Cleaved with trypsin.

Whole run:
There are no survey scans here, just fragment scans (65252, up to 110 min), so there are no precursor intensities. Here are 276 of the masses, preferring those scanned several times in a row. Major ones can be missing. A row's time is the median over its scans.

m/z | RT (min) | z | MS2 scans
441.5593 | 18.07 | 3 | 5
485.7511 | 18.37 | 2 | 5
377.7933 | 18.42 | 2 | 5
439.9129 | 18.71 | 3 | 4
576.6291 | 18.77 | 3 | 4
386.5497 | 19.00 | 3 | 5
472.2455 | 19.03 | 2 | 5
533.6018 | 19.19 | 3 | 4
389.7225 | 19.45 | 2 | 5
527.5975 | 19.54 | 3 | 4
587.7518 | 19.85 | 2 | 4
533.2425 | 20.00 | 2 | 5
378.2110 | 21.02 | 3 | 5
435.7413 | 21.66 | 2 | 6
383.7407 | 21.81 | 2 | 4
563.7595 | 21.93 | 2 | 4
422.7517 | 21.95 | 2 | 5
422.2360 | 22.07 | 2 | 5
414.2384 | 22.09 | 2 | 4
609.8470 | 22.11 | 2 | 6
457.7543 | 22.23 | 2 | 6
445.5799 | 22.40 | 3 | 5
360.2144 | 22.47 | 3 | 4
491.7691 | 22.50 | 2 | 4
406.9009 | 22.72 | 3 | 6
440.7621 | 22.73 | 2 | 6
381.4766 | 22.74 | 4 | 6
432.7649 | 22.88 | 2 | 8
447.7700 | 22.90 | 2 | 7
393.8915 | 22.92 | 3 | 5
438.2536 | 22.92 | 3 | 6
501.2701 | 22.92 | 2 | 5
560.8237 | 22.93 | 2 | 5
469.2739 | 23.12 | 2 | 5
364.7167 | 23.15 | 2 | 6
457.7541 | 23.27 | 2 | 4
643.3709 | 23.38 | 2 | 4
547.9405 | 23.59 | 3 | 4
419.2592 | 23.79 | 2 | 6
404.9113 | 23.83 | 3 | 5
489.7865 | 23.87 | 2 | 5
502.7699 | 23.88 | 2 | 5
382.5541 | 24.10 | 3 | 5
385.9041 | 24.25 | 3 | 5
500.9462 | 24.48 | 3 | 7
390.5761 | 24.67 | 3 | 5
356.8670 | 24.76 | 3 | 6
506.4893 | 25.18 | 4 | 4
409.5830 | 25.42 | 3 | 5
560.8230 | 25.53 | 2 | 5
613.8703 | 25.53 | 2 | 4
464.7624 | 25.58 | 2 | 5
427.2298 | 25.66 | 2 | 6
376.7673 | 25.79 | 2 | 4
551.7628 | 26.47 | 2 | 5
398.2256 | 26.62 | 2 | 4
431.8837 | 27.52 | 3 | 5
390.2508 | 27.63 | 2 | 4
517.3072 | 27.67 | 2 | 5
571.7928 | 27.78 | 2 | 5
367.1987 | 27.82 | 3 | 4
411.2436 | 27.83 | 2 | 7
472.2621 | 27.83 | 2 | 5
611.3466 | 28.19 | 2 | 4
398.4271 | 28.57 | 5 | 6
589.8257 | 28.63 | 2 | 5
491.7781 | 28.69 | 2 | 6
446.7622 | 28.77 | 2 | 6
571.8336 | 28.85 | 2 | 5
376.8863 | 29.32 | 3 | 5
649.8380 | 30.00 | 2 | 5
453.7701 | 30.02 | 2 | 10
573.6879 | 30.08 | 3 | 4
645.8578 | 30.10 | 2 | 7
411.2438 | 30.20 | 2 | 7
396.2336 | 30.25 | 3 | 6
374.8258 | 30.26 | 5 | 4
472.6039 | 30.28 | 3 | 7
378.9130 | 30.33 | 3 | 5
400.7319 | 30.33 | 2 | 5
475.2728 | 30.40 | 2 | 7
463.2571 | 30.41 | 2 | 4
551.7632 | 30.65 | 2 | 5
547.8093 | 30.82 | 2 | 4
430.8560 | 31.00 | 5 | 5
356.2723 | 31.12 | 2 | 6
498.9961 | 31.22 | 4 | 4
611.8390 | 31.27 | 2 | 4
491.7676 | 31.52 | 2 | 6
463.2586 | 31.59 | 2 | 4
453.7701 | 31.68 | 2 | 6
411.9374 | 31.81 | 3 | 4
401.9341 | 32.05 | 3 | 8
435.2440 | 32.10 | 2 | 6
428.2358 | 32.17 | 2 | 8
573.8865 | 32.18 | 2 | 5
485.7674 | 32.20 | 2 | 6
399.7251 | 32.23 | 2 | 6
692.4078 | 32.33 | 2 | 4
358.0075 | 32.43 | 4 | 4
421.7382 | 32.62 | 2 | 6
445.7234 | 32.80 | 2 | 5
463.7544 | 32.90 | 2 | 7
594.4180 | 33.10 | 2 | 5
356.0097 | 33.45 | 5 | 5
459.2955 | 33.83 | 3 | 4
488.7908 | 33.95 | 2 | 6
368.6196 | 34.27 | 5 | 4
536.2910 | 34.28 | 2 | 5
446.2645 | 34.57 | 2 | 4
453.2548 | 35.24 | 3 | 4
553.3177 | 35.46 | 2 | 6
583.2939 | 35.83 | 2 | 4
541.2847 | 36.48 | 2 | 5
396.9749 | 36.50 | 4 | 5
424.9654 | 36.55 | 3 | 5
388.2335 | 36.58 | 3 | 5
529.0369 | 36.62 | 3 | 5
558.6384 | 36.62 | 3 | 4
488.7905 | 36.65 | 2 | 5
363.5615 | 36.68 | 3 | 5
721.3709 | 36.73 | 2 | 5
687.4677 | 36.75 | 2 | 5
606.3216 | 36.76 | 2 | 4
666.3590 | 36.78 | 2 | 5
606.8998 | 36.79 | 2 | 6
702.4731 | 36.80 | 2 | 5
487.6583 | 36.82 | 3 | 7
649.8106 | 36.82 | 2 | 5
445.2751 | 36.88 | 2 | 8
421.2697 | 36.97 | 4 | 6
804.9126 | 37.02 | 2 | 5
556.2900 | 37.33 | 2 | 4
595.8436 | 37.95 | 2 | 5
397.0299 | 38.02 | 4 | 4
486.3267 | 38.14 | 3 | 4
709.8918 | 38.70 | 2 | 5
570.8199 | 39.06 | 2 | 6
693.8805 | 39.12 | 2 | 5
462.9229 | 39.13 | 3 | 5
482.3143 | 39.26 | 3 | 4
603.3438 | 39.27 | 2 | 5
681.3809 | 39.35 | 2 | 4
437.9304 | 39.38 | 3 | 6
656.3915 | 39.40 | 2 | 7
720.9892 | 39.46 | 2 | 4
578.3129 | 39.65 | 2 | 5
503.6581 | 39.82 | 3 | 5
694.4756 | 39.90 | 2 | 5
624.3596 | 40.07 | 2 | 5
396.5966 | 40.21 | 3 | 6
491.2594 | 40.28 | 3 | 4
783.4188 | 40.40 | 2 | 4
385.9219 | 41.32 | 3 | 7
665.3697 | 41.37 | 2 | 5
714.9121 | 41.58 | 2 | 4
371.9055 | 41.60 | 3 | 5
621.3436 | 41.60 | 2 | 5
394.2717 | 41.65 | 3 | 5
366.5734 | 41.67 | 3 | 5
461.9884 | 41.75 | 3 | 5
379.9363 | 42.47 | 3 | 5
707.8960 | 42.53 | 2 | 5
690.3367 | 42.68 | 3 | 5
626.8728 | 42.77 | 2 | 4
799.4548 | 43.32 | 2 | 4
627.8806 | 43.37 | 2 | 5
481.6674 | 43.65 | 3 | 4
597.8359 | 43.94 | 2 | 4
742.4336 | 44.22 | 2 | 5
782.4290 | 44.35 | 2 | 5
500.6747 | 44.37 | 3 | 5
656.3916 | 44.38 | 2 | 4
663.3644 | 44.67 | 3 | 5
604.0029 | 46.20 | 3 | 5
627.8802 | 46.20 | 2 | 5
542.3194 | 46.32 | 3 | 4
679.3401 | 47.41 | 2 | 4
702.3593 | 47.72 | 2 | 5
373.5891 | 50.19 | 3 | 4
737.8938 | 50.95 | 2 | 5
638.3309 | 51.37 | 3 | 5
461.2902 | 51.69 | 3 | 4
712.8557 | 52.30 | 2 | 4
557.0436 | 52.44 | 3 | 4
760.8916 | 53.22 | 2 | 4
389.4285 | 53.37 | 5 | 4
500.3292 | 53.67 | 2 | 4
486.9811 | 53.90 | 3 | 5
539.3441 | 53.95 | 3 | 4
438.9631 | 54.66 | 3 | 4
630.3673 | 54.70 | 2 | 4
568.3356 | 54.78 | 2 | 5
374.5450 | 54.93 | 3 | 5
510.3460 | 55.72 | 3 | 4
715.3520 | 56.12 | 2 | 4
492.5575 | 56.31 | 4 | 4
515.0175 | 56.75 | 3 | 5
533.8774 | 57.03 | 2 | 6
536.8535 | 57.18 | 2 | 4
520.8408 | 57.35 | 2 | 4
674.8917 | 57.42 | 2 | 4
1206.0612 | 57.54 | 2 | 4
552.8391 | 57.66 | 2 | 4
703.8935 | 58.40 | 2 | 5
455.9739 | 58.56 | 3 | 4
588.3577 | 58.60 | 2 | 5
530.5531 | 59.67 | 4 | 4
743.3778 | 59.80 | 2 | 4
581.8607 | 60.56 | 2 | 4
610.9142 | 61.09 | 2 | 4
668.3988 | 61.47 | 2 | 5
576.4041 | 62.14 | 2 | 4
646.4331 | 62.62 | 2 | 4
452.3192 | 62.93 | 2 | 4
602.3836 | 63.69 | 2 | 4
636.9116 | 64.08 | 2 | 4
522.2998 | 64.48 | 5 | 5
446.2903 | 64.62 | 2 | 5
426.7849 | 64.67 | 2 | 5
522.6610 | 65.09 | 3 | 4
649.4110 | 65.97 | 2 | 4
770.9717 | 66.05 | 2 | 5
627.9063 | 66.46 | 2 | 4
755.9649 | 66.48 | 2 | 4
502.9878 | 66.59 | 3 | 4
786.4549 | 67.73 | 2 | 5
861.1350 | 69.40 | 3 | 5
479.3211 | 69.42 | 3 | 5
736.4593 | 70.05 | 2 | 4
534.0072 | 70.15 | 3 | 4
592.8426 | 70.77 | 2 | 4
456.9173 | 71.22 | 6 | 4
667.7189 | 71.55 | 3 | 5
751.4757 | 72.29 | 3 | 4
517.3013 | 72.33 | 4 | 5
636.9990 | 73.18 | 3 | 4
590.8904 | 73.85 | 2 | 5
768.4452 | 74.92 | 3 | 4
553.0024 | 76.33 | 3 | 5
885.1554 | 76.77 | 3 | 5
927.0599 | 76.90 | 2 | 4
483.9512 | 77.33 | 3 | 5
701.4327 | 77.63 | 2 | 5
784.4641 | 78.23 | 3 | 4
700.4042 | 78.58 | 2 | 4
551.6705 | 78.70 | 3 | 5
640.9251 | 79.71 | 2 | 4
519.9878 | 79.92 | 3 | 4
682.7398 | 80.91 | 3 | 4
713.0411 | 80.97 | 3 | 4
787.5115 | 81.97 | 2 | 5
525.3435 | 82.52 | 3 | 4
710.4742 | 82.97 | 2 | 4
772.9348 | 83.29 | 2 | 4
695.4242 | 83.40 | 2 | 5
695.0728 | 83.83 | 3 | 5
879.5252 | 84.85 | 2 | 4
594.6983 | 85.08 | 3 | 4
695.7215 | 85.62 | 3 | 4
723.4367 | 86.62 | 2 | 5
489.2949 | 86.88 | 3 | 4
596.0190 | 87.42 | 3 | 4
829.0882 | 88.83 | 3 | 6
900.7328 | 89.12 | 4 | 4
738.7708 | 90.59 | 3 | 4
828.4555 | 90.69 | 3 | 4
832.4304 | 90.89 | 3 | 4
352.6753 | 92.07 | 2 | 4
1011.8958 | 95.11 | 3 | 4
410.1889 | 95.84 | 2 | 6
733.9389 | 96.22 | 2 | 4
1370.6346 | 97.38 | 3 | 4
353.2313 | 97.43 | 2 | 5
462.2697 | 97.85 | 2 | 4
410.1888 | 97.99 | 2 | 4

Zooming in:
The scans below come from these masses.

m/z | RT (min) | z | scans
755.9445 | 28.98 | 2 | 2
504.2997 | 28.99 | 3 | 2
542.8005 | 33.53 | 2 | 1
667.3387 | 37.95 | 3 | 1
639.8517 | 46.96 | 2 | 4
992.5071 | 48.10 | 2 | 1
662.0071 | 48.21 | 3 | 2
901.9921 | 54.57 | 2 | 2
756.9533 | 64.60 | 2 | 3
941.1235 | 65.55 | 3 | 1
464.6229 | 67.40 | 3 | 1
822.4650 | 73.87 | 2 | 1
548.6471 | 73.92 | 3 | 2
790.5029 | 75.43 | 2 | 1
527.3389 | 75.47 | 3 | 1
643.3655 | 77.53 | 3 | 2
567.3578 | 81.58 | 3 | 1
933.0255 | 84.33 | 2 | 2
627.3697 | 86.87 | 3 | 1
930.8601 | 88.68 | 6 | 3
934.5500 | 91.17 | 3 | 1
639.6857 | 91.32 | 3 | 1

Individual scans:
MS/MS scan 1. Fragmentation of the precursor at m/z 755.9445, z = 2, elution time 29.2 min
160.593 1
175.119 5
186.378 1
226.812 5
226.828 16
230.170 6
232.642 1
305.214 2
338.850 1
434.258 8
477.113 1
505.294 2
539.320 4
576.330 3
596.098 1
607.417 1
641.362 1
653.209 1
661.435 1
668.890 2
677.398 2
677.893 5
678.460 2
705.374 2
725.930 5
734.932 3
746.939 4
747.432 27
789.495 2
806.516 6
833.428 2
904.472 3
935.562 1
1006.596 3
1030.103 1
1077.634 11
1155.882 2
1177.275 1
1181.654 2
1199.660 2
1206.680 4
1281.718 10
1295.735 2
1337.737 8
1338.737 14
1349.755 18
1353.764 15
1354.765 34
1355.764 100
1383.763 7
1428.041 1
Assignment: (tmtpro)-EAAEQAK(tmtpro)R
Assignment confidence: 99%
Other contenders: n/a
Explained peaks:
160.593 1 unassigned
175.119 5 y1+
186.378 1 unassigned
226.812 5 unassigned
226.828 16 unassigned
230.170 6 unassigned
232.642 1 unassigned
305.214 2 cleaved tag
338.850 1 unassigned
434.258 8 b1+
477.113 1 unassigned
505.294 2 b2+
539.320 4 y7++
576.330 3 b3+
596.098 1 unassigned
607.417 1 y2+
641.362 1 unassigned
653.209 1 unassigned
661.435 1 y3-NH3+
668.890 2 b7++
677.398 2 unassigned
677.893 5 unassigned
678.460 2 y3+
705.374 2 b4+
725.930 5 unassigned
734.932 3 unassigned
746.939 4 precursor-H2O++
747.432 27 precursor-NH3++
789.495 2 y4-NH3+
806.516 6 y4+
833.428 2 b5+
904.472 3 b6+
935.562 1 y5+
1006.596 3 y6+
1030.103 1 unassigned
1077.634 11 y7+
1155.882 2 unassigned
1177.275 1 unassigned
1181.654 2 unassigned
1199.660 2 unassigned
1206.680 4 unassigned
1281.718 10 unassigned
1295.735 2 unassigned
1337.737 8 unassigned
1338.737 14 unassigned
1349.755 18 unassigned
1353.764 15 unassigned
1354.765 34 unassigned
1355.764 100 unassigned
1383.763 7 unassigned
1428.041 1 unassigned

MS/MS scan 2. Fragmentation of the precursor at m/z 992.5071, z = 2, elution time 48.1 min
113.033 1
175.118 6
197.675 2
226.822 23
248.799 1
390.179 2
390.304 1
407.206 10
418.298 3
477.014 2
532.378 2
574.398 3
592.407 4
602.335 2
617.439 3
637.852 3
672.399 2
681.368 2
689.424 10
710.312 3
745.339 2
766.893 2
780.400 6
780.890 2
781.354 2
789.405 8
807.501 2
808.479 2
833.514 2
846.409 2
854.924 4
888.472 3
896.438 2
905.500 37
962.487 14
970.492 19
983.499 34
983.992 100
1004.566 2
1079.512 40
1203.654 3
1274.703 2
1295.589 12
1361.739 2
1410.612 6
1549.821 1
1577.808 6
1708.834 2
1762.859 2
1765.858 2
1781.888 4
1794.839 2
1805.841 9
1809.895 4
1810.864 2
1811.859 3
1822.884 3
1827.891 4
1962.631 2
Assignment: (tmtpro)-IRDTDVAQASSEMTR
Assignment confidence: 99%
Other contenders: n/a
Explained peaks:
113.033 1 unassigned
175.118 6 y1+
197.675 2 unassigned
226.822 23 unassigned
248.799 1 unassigned
390.179 2 y3-NH3+
390.304 1 a1+
407.206 10 y3+
418.298 3 b1+
477.014 2 unassigned
532.378 2 unassigned
574.398 3 b2+
592.407 4 unassigned
602.335 2 b8++
617.439 3 unassigned
637.852 3 b9++
672.399 2 b3-NH3+
681.368 2 b10++
689.424 10 b3+
710.312 3 y6+
745.339 2 unassigned
766.893 2 unassigned
780.400 6 b12-H2O++
780.890 2 b12-NH3++
781.354 2 y7+
789.405 8 b12++
807.501 2 unassigned
808.479 2 unassigned
833.514 2 unassigned
846.409 2 b13-NH3++
854.924 4 b13++
888.472 3 b5-NH3+
896.438 2 b14-H2O++
905.500 37 b5+
962.487 14 unassigned
970.492 19 unassigned
983.499 34 precursor-H2O++
983.992 100 precursor-NH3++
1004.566 2 b6+
1079.512 40 y10+
1203.654 3 b8+
1274.703 2 b9+
1295.589 12 y12+
1361.739 2 b10+
1410.612 6 y13+
1549.821 1 unassigned
1577.808 6 b12+
1708.834 2 b13+
1762.859 2 unassigned
1765.858 2 unassigned
1781.888 4 a14+
1794.839 2 unassigned
1805.841 9 unassigned
1809.895 4 b14+
1810.864 2 unassigned
1811.859 3 unassigned
1822.884 3 unassigned
1827.891 4 unassigned
1962.631 2 unassigned

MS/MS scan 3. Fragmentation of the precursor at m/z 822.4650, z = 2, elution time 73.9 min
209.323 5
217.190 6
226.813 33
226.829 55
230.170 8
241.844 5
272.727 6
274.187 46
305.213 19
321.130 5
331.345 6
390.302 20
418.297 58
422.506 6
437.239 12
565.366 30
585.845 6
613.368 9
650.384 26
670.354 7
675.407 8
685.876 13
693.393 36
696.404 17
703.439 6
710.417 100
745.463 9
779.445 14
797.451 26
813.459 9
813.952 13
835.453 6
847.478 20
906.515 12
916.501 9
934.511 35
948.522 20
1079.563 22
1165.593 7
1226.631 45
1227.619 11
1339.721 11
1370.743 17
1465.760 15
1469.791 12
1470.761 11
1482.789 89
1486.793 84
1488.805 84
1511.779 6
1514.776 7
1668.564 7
Assignment: (tmtpro)-LFMTHPPLEVR
Assignment confidence: 99%
Other contenders: n/a
Explained peaks:
209.323 5 unassigned
217.190 6 unassigned
226.813 33 unassigned
226.829 55 unassigned
230.170 8 unassigned
241.844 5 unassigned
272.727 6 unassigned
274.187 46 y2+
305.213 19 cleaved tag
321.130 5 unassigned
331.345 6 unassigned
390.302 20 a1+
418.297 58 b1+
422.506 6 unassigned
437.239 12 internal PPLE
565.366 30 b2+
585.845 6 unassigned
613.368 9 y5+
650.384 26 unassigned
670.354 7 unassigned
675.407 8 unassigned
685.876 13 b9++
693.393 36 y6-NH3+
696.404 17 b3+
703.439 6 unassigned
710.417 100 y6+
745.463 9 unassigned
779.445 14 b4-H2O+
797.451 26 b4+
813.459 9 precursor-H2O++
813.952 13 precursor-NH3++
835.453 6 unassigned
847.478 20 y7+
906.515 12 a5+
916.501 9 b5-H2O+
934.511 35 b5+
948.522 20 y8+
1079.563 22 y9+
1165.593 7 unassigned
1226.631 45 y10+
1227.619 11 unassigned
1339.721 11 unassigned
1370.743 17 b9+
1465.760 15 unassigned
1469.791 12 unassigned
1470.761 11 unassigned
1482.789 89 unassigned
1486.793 84 unassigned
1488.805 84 unassigned
1511.779 6 unassigned
1514.776 7 unassigned
1668.564 7 unassigned

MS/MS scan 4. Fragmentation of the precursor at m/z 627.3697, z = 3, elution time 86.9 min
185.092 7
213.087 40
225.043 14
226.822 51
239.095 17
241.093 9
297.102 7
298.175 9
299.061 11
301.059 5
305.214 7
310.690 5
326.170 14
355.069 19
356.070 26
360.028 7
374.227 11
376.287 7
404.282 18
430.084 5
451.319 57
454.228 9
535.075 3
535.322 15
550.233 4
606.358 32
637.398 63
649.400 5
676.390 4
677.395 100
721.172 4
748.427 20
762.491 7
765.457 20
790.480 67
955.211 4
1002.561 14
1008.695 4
Assignment: (tmtpro)-VMAALPDIQWK(tmtpro)
Assignment confidence: 99%
Other contenders: n/a
Explained peaks:
185.092 7 internal PD-CO
213.087 40 internal PD
225.043 14 unassigned
226.822 51 unassigned
239.095 17 unassigned
241.093 9 unassigned
297.102 7 unassigned
298.175 9 unassigned
299.061 11 unassigned
301.059 5 unassigned
305.214 7 cleaved tag
310.690 5 y2-NH3++
326.170 14 internal LPD
355.069 19 unassigned
356.070 26 unassigned
360.028 7 unassigned
374.227 11 unassigned
376.287 7 a1+
404.282 18 b1+
430.084 5 unassigned
451.319 57 y1+
454.228 9 internal PDIQ
535.075 3 unassigned
535.322 15 b2+
550.233 4 unassigned
606.358 32 b3+
637.398 63 y2+
649.400 5 a4+
676.390 4 unassigned
677.395 100 b4+
721.172 4 unassigned
748.427 20 y3-NH3+
762.491 7 unassigned
765.457 20 y3+
790.480 67 b5+
955.211 4 unassigned
1002.561 14 b7+
1008.695 4 unassigned

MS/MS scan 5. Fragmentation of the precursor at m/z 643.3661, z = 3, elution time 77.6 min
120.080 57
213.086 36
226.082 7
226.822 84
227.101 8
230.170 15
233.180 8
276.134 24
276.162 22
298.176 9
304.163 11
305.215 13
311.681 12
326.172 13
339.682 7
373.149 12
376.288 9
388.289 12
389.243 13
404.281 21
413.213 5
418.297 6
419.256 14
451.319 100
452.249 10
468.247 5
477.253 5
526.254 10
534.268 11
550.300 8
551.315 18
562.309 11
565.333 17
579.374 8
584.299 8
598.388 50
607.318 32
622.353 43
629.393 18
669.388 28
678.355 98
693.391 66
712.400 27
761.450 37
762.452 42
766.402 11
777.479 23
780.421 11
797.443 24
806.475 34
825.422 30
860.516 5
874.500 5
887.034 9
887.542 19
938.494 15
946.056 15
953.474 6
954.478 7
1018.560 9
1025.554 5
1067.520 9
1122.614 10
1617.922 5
Assignment: (tmtpro)-VM(ox)AALPDIQW(diox)K(tmtpro)
Assignment confidence: 90%
Other contenders: n/a
Explained peaks:
120.080 57 unassigned
213.086 36 unassigned
226.082 7 unassigned
226.822 84 unassigned
227.101 8 unassigned
230.170 15 unassigned
233.180 8 unassigned
276.134 24 unassigned
276.162 22 unassigned
298.176 9 unassigned
304.163 11 unassigned
305.215 13 cleaved tag
311.681 12 unassigned
326.172 13 internal LPD
339.682 7 unassigned
373.149 12 unassigned
376.288 9 a1+
388.289 12 unassigned
389.243 13 unassigned
404.281 21 b1+
413.213 5 unassigned
418.297 6 unassigned
419.256 14 unassigned
451.319 100 y1+
452.249 10 unassigned
468.247 5 unassigned
477.253 5 unassigned
526.254 10 unassigned
534.268 11 unassigned
550.300 8 unassigned
551.315 18 b2+
562.309 11 unassigned
565.333 17 unassigned
579.374 8 unassigned
584.299 8 unassigned
598.388 50 unassigned
607.318 32 unassigned
622.353 43 b3+
629.393 18 b4-CH4SO+
669.388 28 y2+
678.355 98 unassigned
693.391 66 b4+
712.400 27 unassigned
761.450 37 unassigned
762.452 42 unassigned
766.402 11 unassigned
777.479 23 unassigned
780.421 11 y3-NH3+
797.443 24 y3+
806.475 34 b5+
825.422 30 unassigned
860.516 5 unassigned
874.500 5 unassigned
887.034 9 unassigned
887.542 19 unassigned
938.494 15 unassigned
946.056 15 unassigned
953.474 6 unassigned
954.478 7 unassigned
1018.560 9 b7+
1025.554 5 y5+
1067.520 9 unassigned
1122.614 10 y6+
1617.922 5 unassigned

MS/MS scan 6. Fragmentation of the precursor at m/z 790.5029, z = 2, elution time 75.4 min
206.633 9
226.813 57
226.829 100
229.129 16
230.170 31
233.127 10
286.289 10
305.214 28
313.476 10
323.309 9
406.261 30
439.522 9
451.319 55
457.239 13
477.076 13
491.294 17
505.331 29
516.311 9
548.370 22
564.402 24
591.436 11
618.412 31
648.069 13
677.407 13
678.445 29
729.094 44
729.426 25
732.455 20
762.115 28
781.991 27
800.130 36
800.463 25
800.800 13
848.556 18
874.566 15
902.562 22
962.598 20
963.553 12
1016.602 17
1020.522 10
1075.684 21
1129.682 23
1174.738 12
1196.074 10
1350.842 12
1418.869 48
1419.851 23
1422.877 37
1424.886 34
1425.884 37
Assignment: (tmtpro)-TVLNGLNLK(tmtpro)
Assignment confidence: 99%
Other contenders: n/a
Explained peaks:
206.633 9 unassigned
226.813 57 unassigned
226.829 100 unassigned
229.129 16 unassigned
230.170 31 unassigned
233.127 10 unassigned
286.289 10 unassigned
305.214 28 cleaved tag
313.476 10 unassigned
323.309 9 unassigned
406.261 30 b1+
439.522 9 unassigned
451.319 55 y1+
457.239 13 unassigned
477.076 13 unassigned
491.294 17 unassigned
505.331 29 b2+
516.311 9 unassigned
548.370 22 unassigned
564.402 24 y2+
591.436 11 unassigned
618.412 31 b3+
648.069 13 unassigned
677.407 13 unassigned
678.445 29 y3+
729.094 44 unassigned
729.426 25 unassigned
732.455 20 b4+
762.115 28 unassigned
781.991 27 precursor-NH3++
800.130 36 unassigned
800.463 25 unassigned
800.800 13 unassigned
848.556 18 y5+
874.566 15 a6+
902.562 22 b6+
962.598 20 y6+
963.553 12 unassigned
1016.602 17 b7+
1020.522 10 unassigned
1075.684 21 y7+
1129.682 23 b8+
1174.738 12 y8+
1196.074 10 unassigned
1350.842 12 unassigned
1418.869 48 unassigned
1419.851 23 unassigned
1422.877 37 unassigned
1424.886 34 unassigned
1425.884 37 unassigned

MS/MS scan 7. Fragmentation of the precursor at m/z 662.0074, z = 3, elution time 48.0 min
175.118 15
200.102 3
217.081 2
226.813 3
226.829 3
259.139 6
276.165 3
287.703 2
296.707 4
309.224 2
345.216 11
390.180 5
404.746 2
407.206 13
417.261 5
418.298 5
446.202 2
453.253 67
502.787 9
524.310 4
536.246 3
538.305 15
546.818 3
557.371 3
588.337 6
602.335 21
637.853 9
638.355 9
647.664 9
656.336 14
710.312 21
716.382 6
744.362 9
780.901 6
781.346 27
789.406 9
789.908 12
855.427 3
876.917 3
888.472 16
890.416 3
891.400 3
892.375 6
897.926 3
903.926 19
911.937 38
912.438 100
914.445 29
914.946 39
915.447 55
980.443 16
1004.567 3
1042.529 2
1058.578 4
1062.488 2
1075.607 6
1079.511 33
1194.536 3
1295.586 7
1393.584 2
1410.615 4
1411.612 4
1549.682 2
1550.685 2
Same neutral mass as scan 2, in a different charge state and at about the same time. Recurring here: that scan's b12++, y1+, y3+, y6+, y7+, y10+, y12+ and y13+.
Assignment: (tmtpro)-IRDTDVAQASSEMTR
Assignment confidence: 99%
Other contenders: n/a
Explained peaks:
175.118 15 y1+
200.102 3 internal AQ
217.081 2 internal DT
226.813 3 unassigned
226.829 3 unassigned
259.139 6 y2-NH3+
276.165 3 y2+
287.703 2 b2++
296.707 4 unassigned
309.224 2 unassigned
345.216 11 b3++
390.180 5 y3-NH3+
404.746 2 unassigned
407.206 13 y3+
417.261 5 unassigned
418.298 5 b1+
446.202 2 y8-H2O++
453.253 67 b5++
502.787 9 b6++
524.310 4 unassigned
536.246 3 y4+
538.305 15 b7++
546.818 3 unassigned
557.371 3 b2-NH3+
588.337 6 unassigned
602.335 21 b8++
637.853 9 b9++
638.355 9 b9++ M+1
647.664 9 unassigned
656.336 14 precursor-NH3+++
710.312 21 y6+
716.382 6 unassigned
744.362 9 unassigned
780.901 6 unassigned
781.346 27 y7+
789.406 9 b12++
789.908 12 b12++ M+1
855.427 3 unassigned
876.917 3 unassigned
888.472 16 b5-NH3+
890.416 3 unassigned
891.400 3 y8-H2O+
892.375 6 y8-NH3+
897.926 3 unassigned
903.926 19 unassigned
911.937 38 unassigned
912.438 100 unassigned
914.445 29 unassigned
914.946 39 unassigned
915.447 55 unassigned
980.443 16 y9+
1004.567 3 b6+
1042.529 2 unassigned
1058.578 4 b7-NH3+
1062.488 2 y10-NH3+
1075.607 6 b7+
1079.511 33 y10+
1194.536 3 y11+
1295.586 7 y12+
1393.584 2 y13-NH3+
1410.615 4 y13+
1411.612 4 y13+ M+1
1549.682 2 y14-NH3+
1550.685 2 y14-NH3+ M+1

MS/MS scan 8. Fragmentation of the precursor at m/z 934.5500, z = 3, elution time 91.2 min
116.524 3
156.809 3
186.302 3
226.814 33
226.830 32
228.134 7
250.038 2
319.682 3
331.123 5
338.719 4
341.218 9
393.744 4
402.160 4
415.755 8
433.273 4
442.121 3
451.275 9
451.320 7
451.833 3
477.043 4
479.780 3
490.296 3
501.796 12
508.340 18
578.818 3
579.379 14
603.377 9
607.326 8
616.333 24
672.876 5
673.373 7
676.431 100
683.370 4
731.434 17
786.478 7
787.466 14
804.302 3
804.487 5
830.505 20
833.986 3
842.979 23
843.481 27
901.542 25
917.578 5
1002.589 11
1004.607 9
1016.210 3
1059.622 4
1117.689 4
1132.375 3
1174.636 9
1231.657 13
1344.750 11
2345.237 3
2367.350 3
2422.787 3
Assignment: (tmtpro)-QGIQVATGDGILNLLSLQPAGK(tmtpro)
Assignment confidence: 99%
Other contenders: n/a
Explained peaks:
116.524 3 unassigned
156.809 3 unassigned
186.302 3 unassigned
226.814 33 unassigned
226.830 32 unassigned
228.134 7 internal QV
250.038 2 unassigned
319.682 3 unassigned
331.123 5 internal TGDG
338.719 4 y4++
341.218 9 internal IQV
393.744 4 unassigned
402.160 4 unassigned
415.755 8 unassigned
433.273 4 b1+
442.121 3 unassigned
451.275 9 unassigned
451.320 7 y1+
451.833 3 unassigned
477.043 4 unassigned
479.780 3 unassigned
490.296 3 b2+
501.796 12 unassigned
508.340 18 y2+
578.818 3 unassigned
579.379 14 y3+
603.377 9 b3+
607.326 8 unassigned
616.333 24 unassigned
672.876 5 unassigned
673.373 7 unassigned
676.431 100 y4+
683.370 4 unassigned
731.434 17 b4+
786.478 7 unassigned
787.466 14 y5-NH3+
804.302 3 unassigned
804.487 5 y5+
830.505 20 b5+
833.986 3 unassigned
842.979 23 unassigned
843.481 27 unassigned
901.542 25 b6+
917.578 5 y6+
1002.589 11 b7+
1004.607 9 y7+
1016.210 3 unassigned
1059.622 4 b8+
1117.689 4 y8+
1132.375 3 unassigned
1174.636 9 b9+
1231.657 13 b10+
1344.750 11 b11+
2345.237 3 unassigned
2367.350 3 unassigned
2422.787 3 unassigned

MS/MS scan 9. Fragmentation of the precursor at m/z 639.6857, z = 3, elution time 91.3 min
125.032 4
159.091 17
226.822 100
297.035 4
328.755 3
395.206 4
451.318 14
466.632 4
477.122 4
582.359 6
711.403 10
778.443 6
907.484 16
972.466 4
Assignment: (tmtpro)-WSLSEWLEMK(tmtpro)
Assignment confidence: 99%
Other contenders: n/a
Explained peaks:
125.032 4 unassigned
159.091 17 imm. W
226.822 100 unassigned
297.035 4 unassigned
328.755 3 unassigned
395.206 4 unassigned
451.318 14 y1+
466.632 4 unassigned
477.122 4 unassigned
582.359 6 y2+
711.403 10 y3+
778.443 6 b4+
907.484 16 b5+
972.466 4 unassigned

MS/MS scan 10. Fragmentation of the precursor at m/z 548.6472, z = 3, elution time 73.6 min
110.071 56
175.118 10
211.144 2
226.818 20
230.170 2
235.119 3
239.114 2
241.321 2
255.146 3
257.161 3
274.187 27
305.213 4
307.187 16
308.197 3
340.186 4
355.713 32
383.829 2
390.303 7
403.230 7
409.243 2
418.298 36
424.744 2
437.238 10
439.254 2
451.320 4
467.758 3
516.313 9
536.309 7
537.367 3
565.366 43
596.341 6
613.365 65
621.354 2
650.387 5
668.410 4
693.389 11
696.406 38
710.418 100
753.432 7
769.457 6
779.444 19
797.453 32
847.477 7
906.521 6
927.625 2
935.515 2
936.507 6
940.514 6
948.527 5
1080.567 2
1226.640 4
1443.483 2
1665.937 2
The same neutral mass as scan 3, at another charge and at about the same time. Recurring here: scan 3's b3+, b4+, y2+, y5+, y6+, y7+, y8+ and y10+.
Assignment: (tmtpro)-LFMTHPPLEVR
Assignment confidence: 99%
Other contenders: n/a
Explained peaks:
110.071 56 imm. H
175.118 10 y1+
211.144 2 internal PL
226.818 20 unassigned
230.170 2 unassigned
235.119 3 internal HP
239.114 2 internal TH
241.321 2 unassigned
255.146 3 unassigned
257.161 3 y2-NH3+
274.187 27 y2+
305.213 4 cleaved tag
307.187 16 y5++
308.197 3 internal PPL
340.186 4 internal PLE
355.713 32 y6++
383.829 2 unassigned
390.303 7 a1+
403.230 7 y3+
409.243 2 unassigned
418.298 36 b1+
424.744 2 unassigned
437.238 10 internal PPLE
439.254 2 internal PLEV
451.320 4 unassigned
467.758 3 b5++
516.313 9 y4+
536.309 7 internal PPLEV
537.367 3 a2+
565.366 43 b2+
596.341 6 y5-NH3+
613.365 65 y5+
621.354 2 b8++
650.387 5 unassigned
668.410 4 a3+
693.389 11 y6-NH3+
696.406 38 b3+
710.418 100 y6+
753.432 7 unassigned
769.457 6 a4+
779.444 19 b4-H2O+
797.453 32 b4+
847.477 7 y7+
906.521 6 unassigned
927.625 2 unassigned
935.515 2 unassigned
936.507 6 unassigned
940.514 6 unassigned
948.527 5 y8+
1080.567 2 unassigned
1226.640 4 y10+
1443.483 2 unassigned
1665.937 2 unassigned

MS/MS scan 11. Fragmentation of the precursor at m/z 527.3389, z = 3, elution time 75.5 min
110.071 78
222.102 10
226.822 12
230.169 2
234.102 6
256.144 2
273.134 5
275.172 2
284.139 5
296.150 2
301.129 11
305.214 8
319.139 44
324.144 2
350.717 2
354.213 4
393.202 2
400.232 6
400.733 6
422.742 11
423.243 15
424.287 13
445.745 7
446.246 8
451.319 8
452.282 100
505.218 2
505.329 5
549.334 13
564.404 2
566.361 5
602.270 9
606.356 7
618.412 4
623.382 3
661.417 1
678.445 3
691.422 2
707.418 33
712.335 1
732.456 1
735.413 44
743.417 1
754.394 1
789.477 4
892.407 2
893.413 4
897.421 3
Same neutral mass as scan 6, in a different charge state and at about the same time. Shared peaks include that scan's b2+, b3+, b4+, y1+, y2+ and y3+.
Assignment: (tmtpro)-TVLNGLNLK(tmtpro)
Assignment confidence: 90%
Other contenders: n/a
Explained peaks:
110.071 78 unassigned
222.102 10 unassigned
226.822 12 unassigned
230.169 2 unassigned
234.102 6 unassigned
256.144 2 unassigned
273.134 5 unassigned
275.172 2 unassigned
284.139 5 unassigned
296.150 2 unassigned
301.129 11 unassigned
305.214 8 cleaved tag
319.139 44 unassigned
324.144 2 unassigned
350.717 2 unassigned
354.213 4 unassigned
393.202 2 unassigned
400.232 6 unassigned
400.733 6 unassigned
422.742 11 unassigned
423.243 15 unassigned
424.287 13 unassigned
445.745 7 unassigned
446.246 8 unassigned
451.319 8 y1+
452.282 100 unassigned
505.218 2 unassigned
505.329 5 b2+
549.334 13 unassigned
564.404 2 y2+
566.361 5 unassigned
602.270 9 unassigned
606.356 7 unassigned
618.412 4 b3+
623.382 3 unassigned
661.417 1 y3-NH3+
678.445 3 y3+
691.422 2 unassigned
707.418 33 unassigned
712.335 1 unassigned
732.456 1 b4+
735.413 44 unassigned
743.417 1 unassigned
754.394 1 unassigned
789.477 4 b5+
892.407 2 unassigned
893.413 4 unassigned
897.421 3 unassigned

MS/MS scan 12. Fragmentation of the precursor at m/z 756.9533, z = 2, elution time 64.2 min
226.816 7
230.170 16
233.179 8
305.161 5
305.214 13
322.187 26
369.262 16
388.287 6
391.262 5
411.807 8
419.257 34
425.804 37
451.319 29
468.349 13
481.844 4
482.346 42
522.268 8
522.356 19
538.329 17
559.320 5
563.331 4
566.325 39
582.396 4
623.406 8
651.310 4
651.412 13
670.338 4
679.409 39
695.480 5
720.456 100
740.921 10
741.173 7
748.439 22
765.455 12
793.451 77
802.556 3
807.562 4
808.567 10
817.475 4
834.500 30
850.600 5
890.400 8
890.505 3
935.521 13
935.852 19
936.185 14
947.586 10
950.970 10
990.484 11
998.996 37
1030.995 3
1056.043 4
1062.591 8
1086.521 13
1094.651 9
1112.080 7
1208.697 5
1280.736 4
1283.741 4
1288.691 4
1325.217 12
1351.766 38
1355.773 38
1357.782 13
Assignment: (tmtpro)-NFLNPTAK(tmtpro)
Assignment confidence: 99%
Other contenders: n/a
Explained peaks:
226.816 7 unassigned
230.170 16 unassigned
233.179 8 unassigned
305.161 5 unassigned
305.214 13 cleaved tag
322.187 26 unassigned
369.262 16 unassigned
388.287 6 unassigned
391.262 5 a1+
411.807 8 unassigned
419.257 34 b1+
425.804 37 unassigned
451.319 29 y1+
468.349 13 unassigned
481.844 4 unassigned
482.346 42 unassigned
522.268 8 unassigned
522.356 19 y2+
538.329 17 a2+
559.320 5 unassigned
563.331 4 unassigned
566.325 39 b2+
582.396 4 unassigned
623.406 8 y3+
651.310 4 unassigned
651.412 13 a3+
670.338 4 unassigned
679.409 39 b3+
695.480 5 unassigned
720.456 100 y4+
740.921 10 unassigned
741.173 7 unassigned
748.439 22 precursor-NH3++
765.455 12 a4+
793.451 77 b4+
802.556 3 unassigned
807.562 4 unassigned
808.567 10 unassigned
817.475 4 y5-NH3+
834.500 30 y5+
850.600 5 unassigned
890.400 8 unassigned
890.505 3 b5+
935.521 13 unassigned
935.852 19 unassigned
936.185 14 unassigned
947.586 10 y6+
950.970 10 unassigned
990.484 11 unassigned
998.996 37 unassigned
1030.995 3 unassigned
1056.043 4 unassigned
1062.591 8 b7+
1086.521 13 unassigned
1094.651 9 y7+
1112.080 7 unassigned
1208.697 5 unassigned
1280.736 4 unassigned
1283.741 4 unassigned
1288.691 4 unassigned
1325.217 12 unassigned
1351.766 38 unassigned
1355.773 38 unassigned
1357.782 13 unassigned

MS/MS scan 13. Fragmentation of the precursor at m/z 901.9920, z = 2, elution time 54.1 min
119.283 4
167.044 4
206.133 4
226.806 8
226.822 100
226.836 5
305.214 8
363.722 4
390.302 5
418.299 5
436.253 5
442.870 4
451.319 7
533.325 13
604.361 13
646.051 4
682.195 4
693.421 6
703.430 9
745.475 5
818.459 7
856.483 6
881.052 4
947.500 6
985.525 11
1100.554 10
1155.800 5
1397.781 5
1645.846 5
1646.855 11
Assignment: (tmtpro)-IDAVN(deam)EYNQK(tmtpro)
Assignment confidence: 99%
Other contenders: n/a
Explained peaks:
119.283 4 unassigned
167.044 4 unassigned
206.133 4 unassigned
226.806 8 unassigned
226.822 100 unassigned
226.836 5 unassigned
305.214 8 cleaved tag
363.722 4 unassigned
390.302 5 a1+
418.299 5 b1+
436.253 5 unassigned
442.870 4 unassigned
451.319 7 y1+
533.325 13 b2+
604.361 13 b3+
646.051 4 unassigned
682.195 4 unassigned
693.421 6 y3+
703.430 9 b4+
745.475 5 unassigned
818.459 7 b5+
856.483 6 y4+
881.052 4 unassigned
947.500 6 b6+
985.525 11 y5+
1100.554 10 y6+
1155.800 5 unassigned
1397.781 5 unassigned
1645.846 5 unassigned
1646.855 11 unassigned

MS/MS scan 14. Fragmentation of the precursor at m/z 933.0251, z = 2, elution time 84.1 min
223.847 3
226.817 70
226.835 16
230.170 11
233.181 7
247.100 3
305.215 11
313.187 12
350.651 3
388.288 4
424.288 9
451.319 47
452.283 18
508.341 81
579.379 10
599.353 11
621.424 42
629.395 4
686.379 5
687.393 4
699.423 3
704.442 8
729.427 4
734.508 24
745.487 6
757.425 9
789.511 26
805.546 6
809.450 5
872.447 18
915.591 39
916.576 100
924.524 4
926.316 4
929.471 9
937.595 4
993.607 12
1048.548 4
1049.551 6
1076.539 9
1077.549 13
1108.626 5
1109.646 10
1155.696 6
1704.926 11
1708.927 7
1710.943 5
Assignment: (tmtpro)-FFSAN(deam)GFPIQK(tmtpro)
Assignment confidence: 99%
Other contenders: n/a
Explained peaks:
223.847 3 unassigned
226.817 70 unassigned
226.835 16 unassigned
230.170 11 unassigned
233.181 7 unassigned
247.100 3 unassigned
305.215 11 cleaved tag
313.187 12 unassigned
350.651 3 unassigned
388.288 4 unassigned
424.288 9 a1+
451.319 47 y1+
452.283 18 b1+
508.341 81 unassigned
579.379 10 y2+
599.353 11 b2+
621.424 42 unassigned
629.395 4 unassigned
686.379 5 b3+
687.393 4 unassigned
699.423 3 unassigned
704.442 8 unassigned
729.427 4 a4+
734.508 24 unassigned
745.487 6 unassigned
757.425 9 b4+
789.511 26 y4+
805.546 6 unassigned
809.450 5 unassigned
872.447 18 b5+
915.591 39 unassigned
916.576 100 unassigned
924.524 4 precursor-NH3++
926.316 4 unassigned
929.471 9 b6+
937.595 4 unassigned
993.607 12 y6+
1048.548 4 a7+
1049.551 6 unassigned
1076.539 9 b7+
1077.549 13 unassigned
1108.626 5 y7+
1109.646 10 unassigned
1155.696 6 unassigned
1704.926 11 unassigned
1708.927 7 unassigned
1710.943 5 unassigned

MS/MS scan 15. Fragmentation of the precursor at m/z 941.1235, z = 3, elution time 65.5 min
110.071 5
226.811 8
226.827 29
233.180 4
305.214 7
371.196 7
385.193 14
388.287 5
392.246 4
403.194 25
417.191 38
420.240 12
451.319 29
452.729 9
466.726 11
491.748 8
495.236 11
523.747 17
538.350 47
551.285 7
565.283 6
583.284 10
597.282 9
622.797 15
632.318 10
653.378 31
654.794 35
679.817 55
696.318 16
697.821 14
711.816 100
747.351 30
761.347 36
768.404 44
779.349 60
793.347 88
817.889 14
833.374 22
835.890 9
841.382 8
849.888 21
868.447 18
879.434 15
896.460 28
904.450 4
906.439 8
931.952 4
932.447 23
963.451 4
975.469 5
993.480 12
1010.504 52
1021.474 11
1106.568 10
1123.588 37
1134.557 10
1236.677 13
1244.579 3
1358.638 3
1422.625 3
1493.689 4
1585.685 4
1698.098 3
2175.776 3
Assignment: no peptide assigned

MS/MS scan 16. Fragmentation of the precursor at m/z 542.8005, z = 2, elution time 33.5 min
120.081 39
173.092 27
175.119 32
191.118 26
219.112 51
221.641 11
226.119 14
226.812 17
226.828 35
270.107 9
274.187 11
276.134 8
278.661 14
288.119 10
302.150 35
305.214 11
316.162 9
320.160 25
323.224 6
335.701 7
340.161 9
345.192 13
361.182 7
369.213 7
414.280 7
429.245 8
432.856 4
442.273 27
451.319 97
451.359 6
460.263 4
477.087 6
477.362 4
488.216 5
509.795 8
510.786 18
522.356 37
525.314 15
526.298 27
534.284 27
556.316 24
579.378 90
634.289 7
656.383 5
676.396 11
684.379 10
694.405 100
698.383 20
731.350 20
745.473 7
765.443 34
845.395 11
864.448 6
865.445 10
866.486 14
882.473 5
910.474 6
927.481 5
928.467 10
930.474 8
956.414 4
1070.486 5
Assignment: FATADGAK(tmtpro)
Assignment confidence: 99%
Other contenders: n/a
Explained peaks:
120.081 39 imm. F
173.092 27 internal AT
175.119 32 unassigned
191.118 26 a2+
219.112 51 b2+
221.641 11 unassigned
226.119 14 unassigned
226.812 17 unassigned
226.828 35 unassigned
270.107 9 internal TAD-H2O
274.187 11 unassigned
276.134 8 unassigned
278.661 14 unassigned
288.119 10 internal TAD
302.150 35 b3-H2O+
305.214 11 cleaved tag
316.162 9 unassigned
320.160 25 b3+
323.224 6 unassigned
335.701 7 unassigned
340.161 9 unassigned
345.192 13 unassigned
361.182 7 unassigned
369.213 7 unassigned
414.280 7 unassigned
429.245 8 unassigned
432.856 4 unassigned
442.273 27 unassigned
451.319 97 y1+
451.359 6 unassigned
460.263 4 y7-H2O++
477.087 6 unassigned
477.362 4 unassigned
488.216 5 b5-H2O+
509.795 8 unassigned
510.786 18 unassigned
522.356 37 y2+
525.314 15 unassigned
526.298 27 unassigned
534.284 27 precursor-NH3++
556.316 24 unassigned
579.378 90 y3+
634.289 7 unassigned
656.383 5 unassigned
676.396 11 y4-H2O+
684.379 10 unassigned
694.405 100 y4+
698.383 20 unassigned
731.350 20 unassigned
745.473 7 unassigned
765.443 34 y5+
845.395 11 unassigned
864.448 6 unassigned
865.445 10 unassigned
866.486 14 y6+
882.473 5 unassigned
910.474 6 unassigned
927.481 5 unassigned
928.467 10 unassigned
930.474 8 unassigned
956.414 4 unassigned
1070.486 5 unassigned

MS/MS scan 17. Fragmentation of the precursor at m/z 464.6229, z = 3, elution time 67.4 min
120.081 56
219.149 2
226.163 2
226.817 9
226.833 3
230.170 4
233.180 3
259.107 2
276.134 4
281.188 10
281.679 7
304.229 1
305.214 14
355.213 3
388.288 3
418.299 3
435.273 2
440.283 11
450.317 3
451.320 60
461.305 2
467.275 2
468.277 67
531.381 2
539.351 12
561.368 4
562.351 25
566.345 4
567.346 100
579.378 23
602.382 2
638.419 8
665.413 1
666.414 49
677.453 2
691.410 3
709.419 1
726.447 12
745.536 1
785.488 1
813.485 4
Assignment: none found

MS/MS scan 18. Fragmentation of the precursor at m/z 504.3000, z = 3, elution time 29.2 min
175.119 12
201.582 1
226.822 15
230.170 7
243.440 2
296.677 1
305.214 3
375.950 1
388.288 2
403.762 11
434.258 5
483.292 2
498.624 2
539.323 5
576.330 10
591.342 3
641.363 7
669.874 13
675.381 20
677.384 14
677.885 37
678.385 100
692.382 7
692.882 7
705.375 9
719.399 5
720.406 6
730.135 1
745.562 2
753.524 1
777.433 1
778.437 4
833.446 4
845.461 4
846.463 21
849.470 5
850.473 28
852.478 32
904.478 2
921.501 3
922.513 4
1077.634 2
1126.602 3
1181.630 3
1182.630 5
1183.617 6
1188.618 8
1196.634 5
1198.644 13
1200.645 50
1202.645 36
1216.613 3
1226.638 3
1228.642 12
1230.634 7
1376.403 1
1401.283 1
Same neutral mass as scan 1, at another charge and at about the same time. The peaks in common include scan 1's b1+, b3+, b4+, b6+, y1+, y7+ and y7++.
Assignment: (tmtpro)-EAAEQAK(tmtpro)R
Assignment confidence: 90%
Other contenders: n/a
Explained peaks:
175.119 12 y1+
201.582 1 unassigned
226.822 15 unassigned
230.170 7 unassigned
243.440 2 unassigned
296.677 1 unassigned
305.214 3 cleaved tag
375.950 1 unassigned
388.288 2 unassigned
403.762 11 y4++
434.258 5 b1+
483.292 2 unassigned
498.624 2 precursor-NH3+++
539.323 5 y7++
576.330 10 b3+
591.342 3 unassigned
641.363 7 unassigned
669.874 13 unassigned
675.381 20 unassigned
677.384 14 a4+
677.885 37 unassigned
678.385 100 unassigned
692.382 7 unassigned
692.882 7 unassigned
705.375 9 b4+
719.399 5 unassigned
720.406 6 unassigned
730.135 1 unassigned
745.562 2 unassigned
753.524 1 unassigned
777.433 1 unassigned
778.437 4 unassigned
833.446 4 unassigned
845.461 4 unassigned
846.463 21 unassigned
849.470 5 unassigned
850.473 28 unassigned
852.478 32 unassigned
904.478 2 b6+
921.501 3 unassigned
922.513 4 unassigned
1077.634 2 y7+
1126.602 3 unassigned
1181.630 3 unassigned
1182.630 5 unassigned
1183.617 6 unassigned
1188.618 8 unassigned
1196.634 5 unassigned
1198.644 13 unassigned
1200.645 50 unassigned
1202.645 36 unassigned
1216.613 3 unassigned
1226.638 3 unassigned
1228.642 12 unassigned
1230.634 7 unassigned
1376.403 1 unassigned
1401.283 1 unassigned

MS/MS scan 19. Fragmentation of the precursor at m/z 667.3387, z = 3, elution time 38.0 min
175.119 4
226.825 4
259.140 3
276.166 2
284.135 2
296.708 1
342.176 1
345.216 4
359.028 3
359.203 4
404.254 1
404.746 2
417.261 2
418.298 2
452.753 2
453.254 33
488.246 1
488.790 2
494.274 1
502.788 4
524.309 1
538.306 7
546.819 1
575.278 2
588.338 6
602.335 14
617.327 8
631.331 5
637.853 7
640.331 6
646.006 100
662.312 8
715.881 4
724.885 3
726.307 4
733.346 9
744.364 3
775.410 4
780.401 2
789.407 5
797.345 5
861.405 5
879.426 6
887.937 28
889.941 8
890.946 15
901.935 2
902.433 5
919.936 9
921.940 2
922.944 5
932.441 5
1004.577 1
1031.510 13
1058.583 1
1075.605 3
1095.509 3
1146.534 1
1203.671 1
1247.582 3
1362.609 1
Against scan 7, this peptide measures about 15.99 Da heavier. Shared peaks include scan 7's b6++, b7+, b7++, b8++, b9++, b12++, y1+ and y2+. Shifted by that mass: scan 7's y6+ to 726.31, y7+ to 797.35, y10+ to 1095.51.
Assignment: (tmtpro)-IRDTDVAQASSEM(ox)TR
Assignment confidence: 99%
Other contenders: n/a
Explained peaks:
175.119 4 y1+
226.825 4 unassigned
259.140 3 y2-NH3+
276.166 2 y2+
284.135 2 unassigned
296.708 1 unassigned
342.176 1 unassigned
345.216 4 b3++
359.028 3 unassigned
359.203 4 y3-CH4SO+
404.254 1 unassigned
404.746 2 unassigned
417.261 2 unassigned
418.298 2 b1+
452.753 2 unassigned
453.254 33 b5++
488.246 1 y4-CH4SO+
488.790 2 unassigned
494.274 1 b6-NH3++
502.788 4 b6++
524.309 1 unassigned
538.306 7 b7++
546.819 1 unassigned
575.278 2 y5-CH4SO+
588.338 6 unassigned
602.335 14 b8++
617.327 8 unassigned
631.331 5 unassigned
637.853 7 b9++
640.331 6 unassigned
646.006 100 precursor-CH4SO+++
662.312 8 y6-CH4SO+
715.881 4 b11-H2O++
724.885 3 b11++
726.307 4 y6+
733.346 9 y7-CH4SO+
744.364 3 unassigned
775.410 4 unassigned
780.401 2 b12-H2O++
789.407 5 b12++
797.345 5 y7+
861.405 5 y8-CH4SO+
879.426 6 unassigned
887.937 28 unassigned
889.941 8 unassigned
890.946 15 unassigned
901.935 2 unassigned
902.433 5 unassigned
919.936 9 unassigned
921.940 2 unassigned
922.944 5 unassigned
932.441 5 y9-CH4SO+
1004.577 1 b6+
1031.510 13 y10-CH4SO+
1058.583 1 b7-NH3+
1075.605 3 b7+
1095.509 3 y10+
1146.534 1 y11-CH4SO+
1203.671 1 b8+
1247.582 3 y12-CH4SO+
1362.609 1 y13-CH4SO+

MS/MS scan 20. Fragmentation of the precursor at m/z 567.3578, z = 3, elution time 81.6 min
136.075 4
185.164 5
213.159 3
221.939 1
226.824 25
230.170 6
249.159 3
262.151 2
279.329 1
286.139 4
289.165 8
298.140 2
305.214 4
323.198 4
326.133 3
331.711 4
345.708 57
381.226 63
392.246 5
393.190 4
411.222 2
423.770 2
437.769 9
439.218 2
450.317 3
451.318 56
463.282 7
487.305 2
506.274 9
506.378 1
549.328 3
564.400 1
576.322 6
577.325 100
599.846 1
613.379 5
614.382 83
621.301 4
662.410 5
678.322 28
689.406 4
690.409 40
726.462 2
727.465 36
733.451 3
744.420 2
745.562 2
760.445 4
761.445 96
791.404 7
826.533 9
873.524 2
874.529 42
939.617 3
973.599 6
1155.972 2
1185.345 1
Assignment: (tmtpro)-SANIALVLYK(tmtpro)
Assignment confidence: 99%
Other contenders: n/a
Explained peaks:
136.075 4 imm. Y
185.164 5 internal LV-CO
213.159 3 internal LV
221.939 1 unassigned
226.824 25 unassigned
230.170 6 unassigned
249.159 3 unassigned
262.151 2 unassigned
279.329 1 unassigned
286.139 4 unassigned
289.165 8 unassigned
298.140 2 unassigned
305.214 4 cleaved tag
323.198 4 unassigned
326.133 3 unassigned
331.711 4 unassigned
345.708 57 unassigned
381.226 63 unassigned
392.246 5 b1+
393.190 4 unassigned
411.222 2 unassigned
423.770 2 unassigned
437.769 9 unassigned
439.218 2 unassigned
450.317 3 unassigned
451.318 56 y1+
463.282 7 b2+
487.305 2 unassigned
506.274 9 unassigned
506.378 1 unassigned
549.328 3 a3+
564.400 1 unassigned
576.322 6 unassigned
577.325 100 b3+
599.846 1 unassigned
613.379 5 unassigned
614.382 83 y2+
621.301 4 unassigned
662.410 5 a4+
678.322 28 unassigned
689.406 4 unassigned
690.409 40 b4+
726.462 2 unassigned
727.465 36 y3+
733.451 3 a5+
744.420 2 b5-NH3+
745.562 2 unassigned
760.445 4 unassigned
761.445 96 b5+
791.404 7 unassigned
826.533 9 y4+
873.524 2 unassigned
874.529 42 b6+
939.617 3 y5+
973.599 6 b7+
1155.972 2 unassigned
1185.345 1 unassigned

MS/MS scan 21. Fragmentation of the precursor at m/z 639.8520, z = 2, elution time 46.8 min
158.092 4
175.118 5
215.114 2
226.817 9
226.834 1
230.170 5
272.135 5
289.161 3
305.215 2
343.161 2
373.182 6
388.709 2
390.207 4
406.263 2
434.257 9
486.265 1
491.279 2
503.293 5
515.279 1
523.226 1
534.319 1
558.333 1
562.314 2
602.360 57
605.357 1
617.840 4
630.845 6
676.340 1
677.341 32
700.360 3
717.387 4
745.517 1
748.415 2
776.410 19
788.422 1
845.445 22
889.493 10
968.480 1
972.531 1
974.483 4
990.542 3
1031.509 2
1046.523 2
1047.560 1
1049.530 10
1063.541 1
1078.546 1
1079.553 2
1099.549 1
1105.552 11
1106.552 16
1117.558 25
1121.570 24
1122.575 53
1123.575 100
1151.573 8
Assignment: (tmtpro)-EGADVLTGGR
Assignment confidence: 99%
Other contenders: n/a
Explained peaks:
158.092 4 y1-NH3+
175.118 5 y1+
215.114 2 y2-NH3+
226.817 9 unassigned
226.834 1 unassigned
230.170 5 unassigned
272.135 5 y3-NH3+
289.161 3 y3+
305.215 2 cleaved tag
343.161 2 internal GADV
373.182 6 y4-NH3+
388.709 2 unassigned
390.207 4 y4+
406.263 2 a1+
434.257 9 b1+
486.265 1 y5-NH3+
491.279 2 b2+
503.293 5 y5+
515.279 1 unassigned
523.226 1 unassigned
534.319 1 a3+
558.333 1 unassigned
562.314 2 b3+
602.360 57 y6+
605.357 1 unassigned
617.840 4 unassigned
630.845 6 precursor-H2O++
676.340 1 unassigned
677.341 32 b4+
700.360 3 y7-NH3+
717.387 4 y7+
745.517 1 unassigned
748.415 2 a5+
776.410 19 b5+
788.422 1 y8+
845.445 22 y9+
889.493 10 b6+
968.480 1 unassigned
972.531 1 b7-H2O+
974.483 4 unassigned
990.542 3 b7+
1031.509 2 unassigned
1046.523 2 unassigned
1047.560 1 b8+
1049.530 10 unassigned
1063.541 1 unassigned
1078.546 1 unassigned
1079.553 2 unassigned
1099.549 1 unassigned
1105.552 11 unassigned
1106.552 16 unassigned
1117.558 25 unassigned
1121.570 24 unassigned
1122.575 53 unassigned
1123.575 100 unassigned
1151.573 8 unassigned

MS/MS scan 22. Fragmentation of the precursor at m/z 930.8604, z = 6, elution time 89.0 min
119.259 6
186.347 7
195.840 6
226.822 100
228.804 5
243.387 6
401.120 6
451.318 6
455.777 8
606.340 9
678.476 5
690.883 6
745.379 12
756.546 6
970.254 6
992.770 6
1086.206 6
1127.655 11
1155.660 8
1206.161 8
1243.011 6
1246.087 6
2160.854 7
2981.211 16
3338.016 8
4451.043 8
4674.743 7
Assignment: no reliable match

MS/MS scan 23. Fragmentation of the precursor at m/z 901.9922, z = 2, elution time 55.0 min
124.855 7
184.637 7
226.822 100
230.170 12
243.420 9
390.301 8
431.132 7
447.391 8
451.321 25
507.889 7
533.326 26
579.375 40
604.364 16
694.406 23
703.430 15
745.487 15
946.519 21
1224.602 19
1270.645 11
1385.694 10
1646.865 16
The same precursor as scan 13. A modification may sit on another residue here, which would move the fragments between the two sites. Recurring here: scan 13's b2+, b3+, b4+ and y1+.
Assignment: (tmtpro)-IDAVNEYN(deam)QK(tmtpro)
Assignment confidence: 99%
Other contenders: n/a
Explained peaks:
124.855 7 unassigned
184.637 7 unassigned
226.822 100 unassigned
230.170 12 unassigned
243.420 9 unassigned
390.301 8 a1+
431.132 7 unassigned
447.391 8 unassigned
451.321 25 y1+
507.889 7 unassigned
533.326 26 b2+
579.375 40 y2+
604.364 16 b3+
694.406 23 y3+
703.430 15 b4+
745.487 15 unassigned
946.519 21 b6+
1224.602 19 b8+
1270.645 11 unassigned
1385.694 10 y9+
1646.865 16 unassigned

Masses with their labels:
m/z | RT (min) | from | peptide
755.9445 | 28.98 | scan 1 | (tmtpro)-EAAEQAK(tmtpro)R
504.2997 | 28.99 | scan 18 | (tmtpro)-EAAEQAK(tmtpro)R
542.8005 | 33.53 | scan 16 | FATADGAK(tmtpro)
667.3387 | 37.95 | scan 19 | (tmtpro)-IRDTDVAQASSEM(ox)TR
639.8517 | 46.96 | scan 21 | (tmtpro)-EGADVLTGGR
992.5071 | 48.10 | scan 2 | (tmtpro)-IRDTDVAQASSEMTR
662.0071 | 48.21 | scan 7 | (tmtpro)-IRDTDVAQASSEMTR
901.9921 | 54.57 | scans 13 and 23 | (tmtpro)-IDAVN(deam)EYNQK(tmtpro)
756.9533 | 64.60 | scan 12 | (tmtpro)-NFLNPTAK(tmtpro)
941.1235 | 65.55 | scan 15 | unknown
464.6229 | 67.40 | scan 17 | unknown
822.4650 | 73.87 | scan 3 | (tmtpro)-LFMTHPPLEVR
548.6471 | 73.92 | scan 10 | (tmtpro)-LFMTHPPLEVR
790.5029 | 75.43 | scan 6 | (tmtpro)-TVLNGLNLK(tmtpro)
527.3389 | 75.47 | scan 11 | (tmtpro)-TVLNGLNLK(tmtpro)
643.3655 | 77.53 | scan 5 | (tmtpro)-VM(ox)AALPDIQW(diox)K(tmtpro)
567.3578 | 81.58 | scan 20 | (tmtpro)-SANIALVLYK(tmtpro)
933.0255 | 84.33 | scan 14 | (tmtpro)-FFSAN(deam)GFPIQK(tmtpro)
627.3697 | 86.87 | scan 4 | (tmtpro)-VMAALPDIQWK(tmtpro)
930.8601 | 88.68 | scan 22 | unknown
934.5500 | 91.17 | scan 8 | (tmtpro)-QGIQVATGDGILNLLSLQPAGK(tmtpro)
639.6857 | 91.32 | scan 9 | (tmtpro)-WSLSEWLEMK(tmtpro)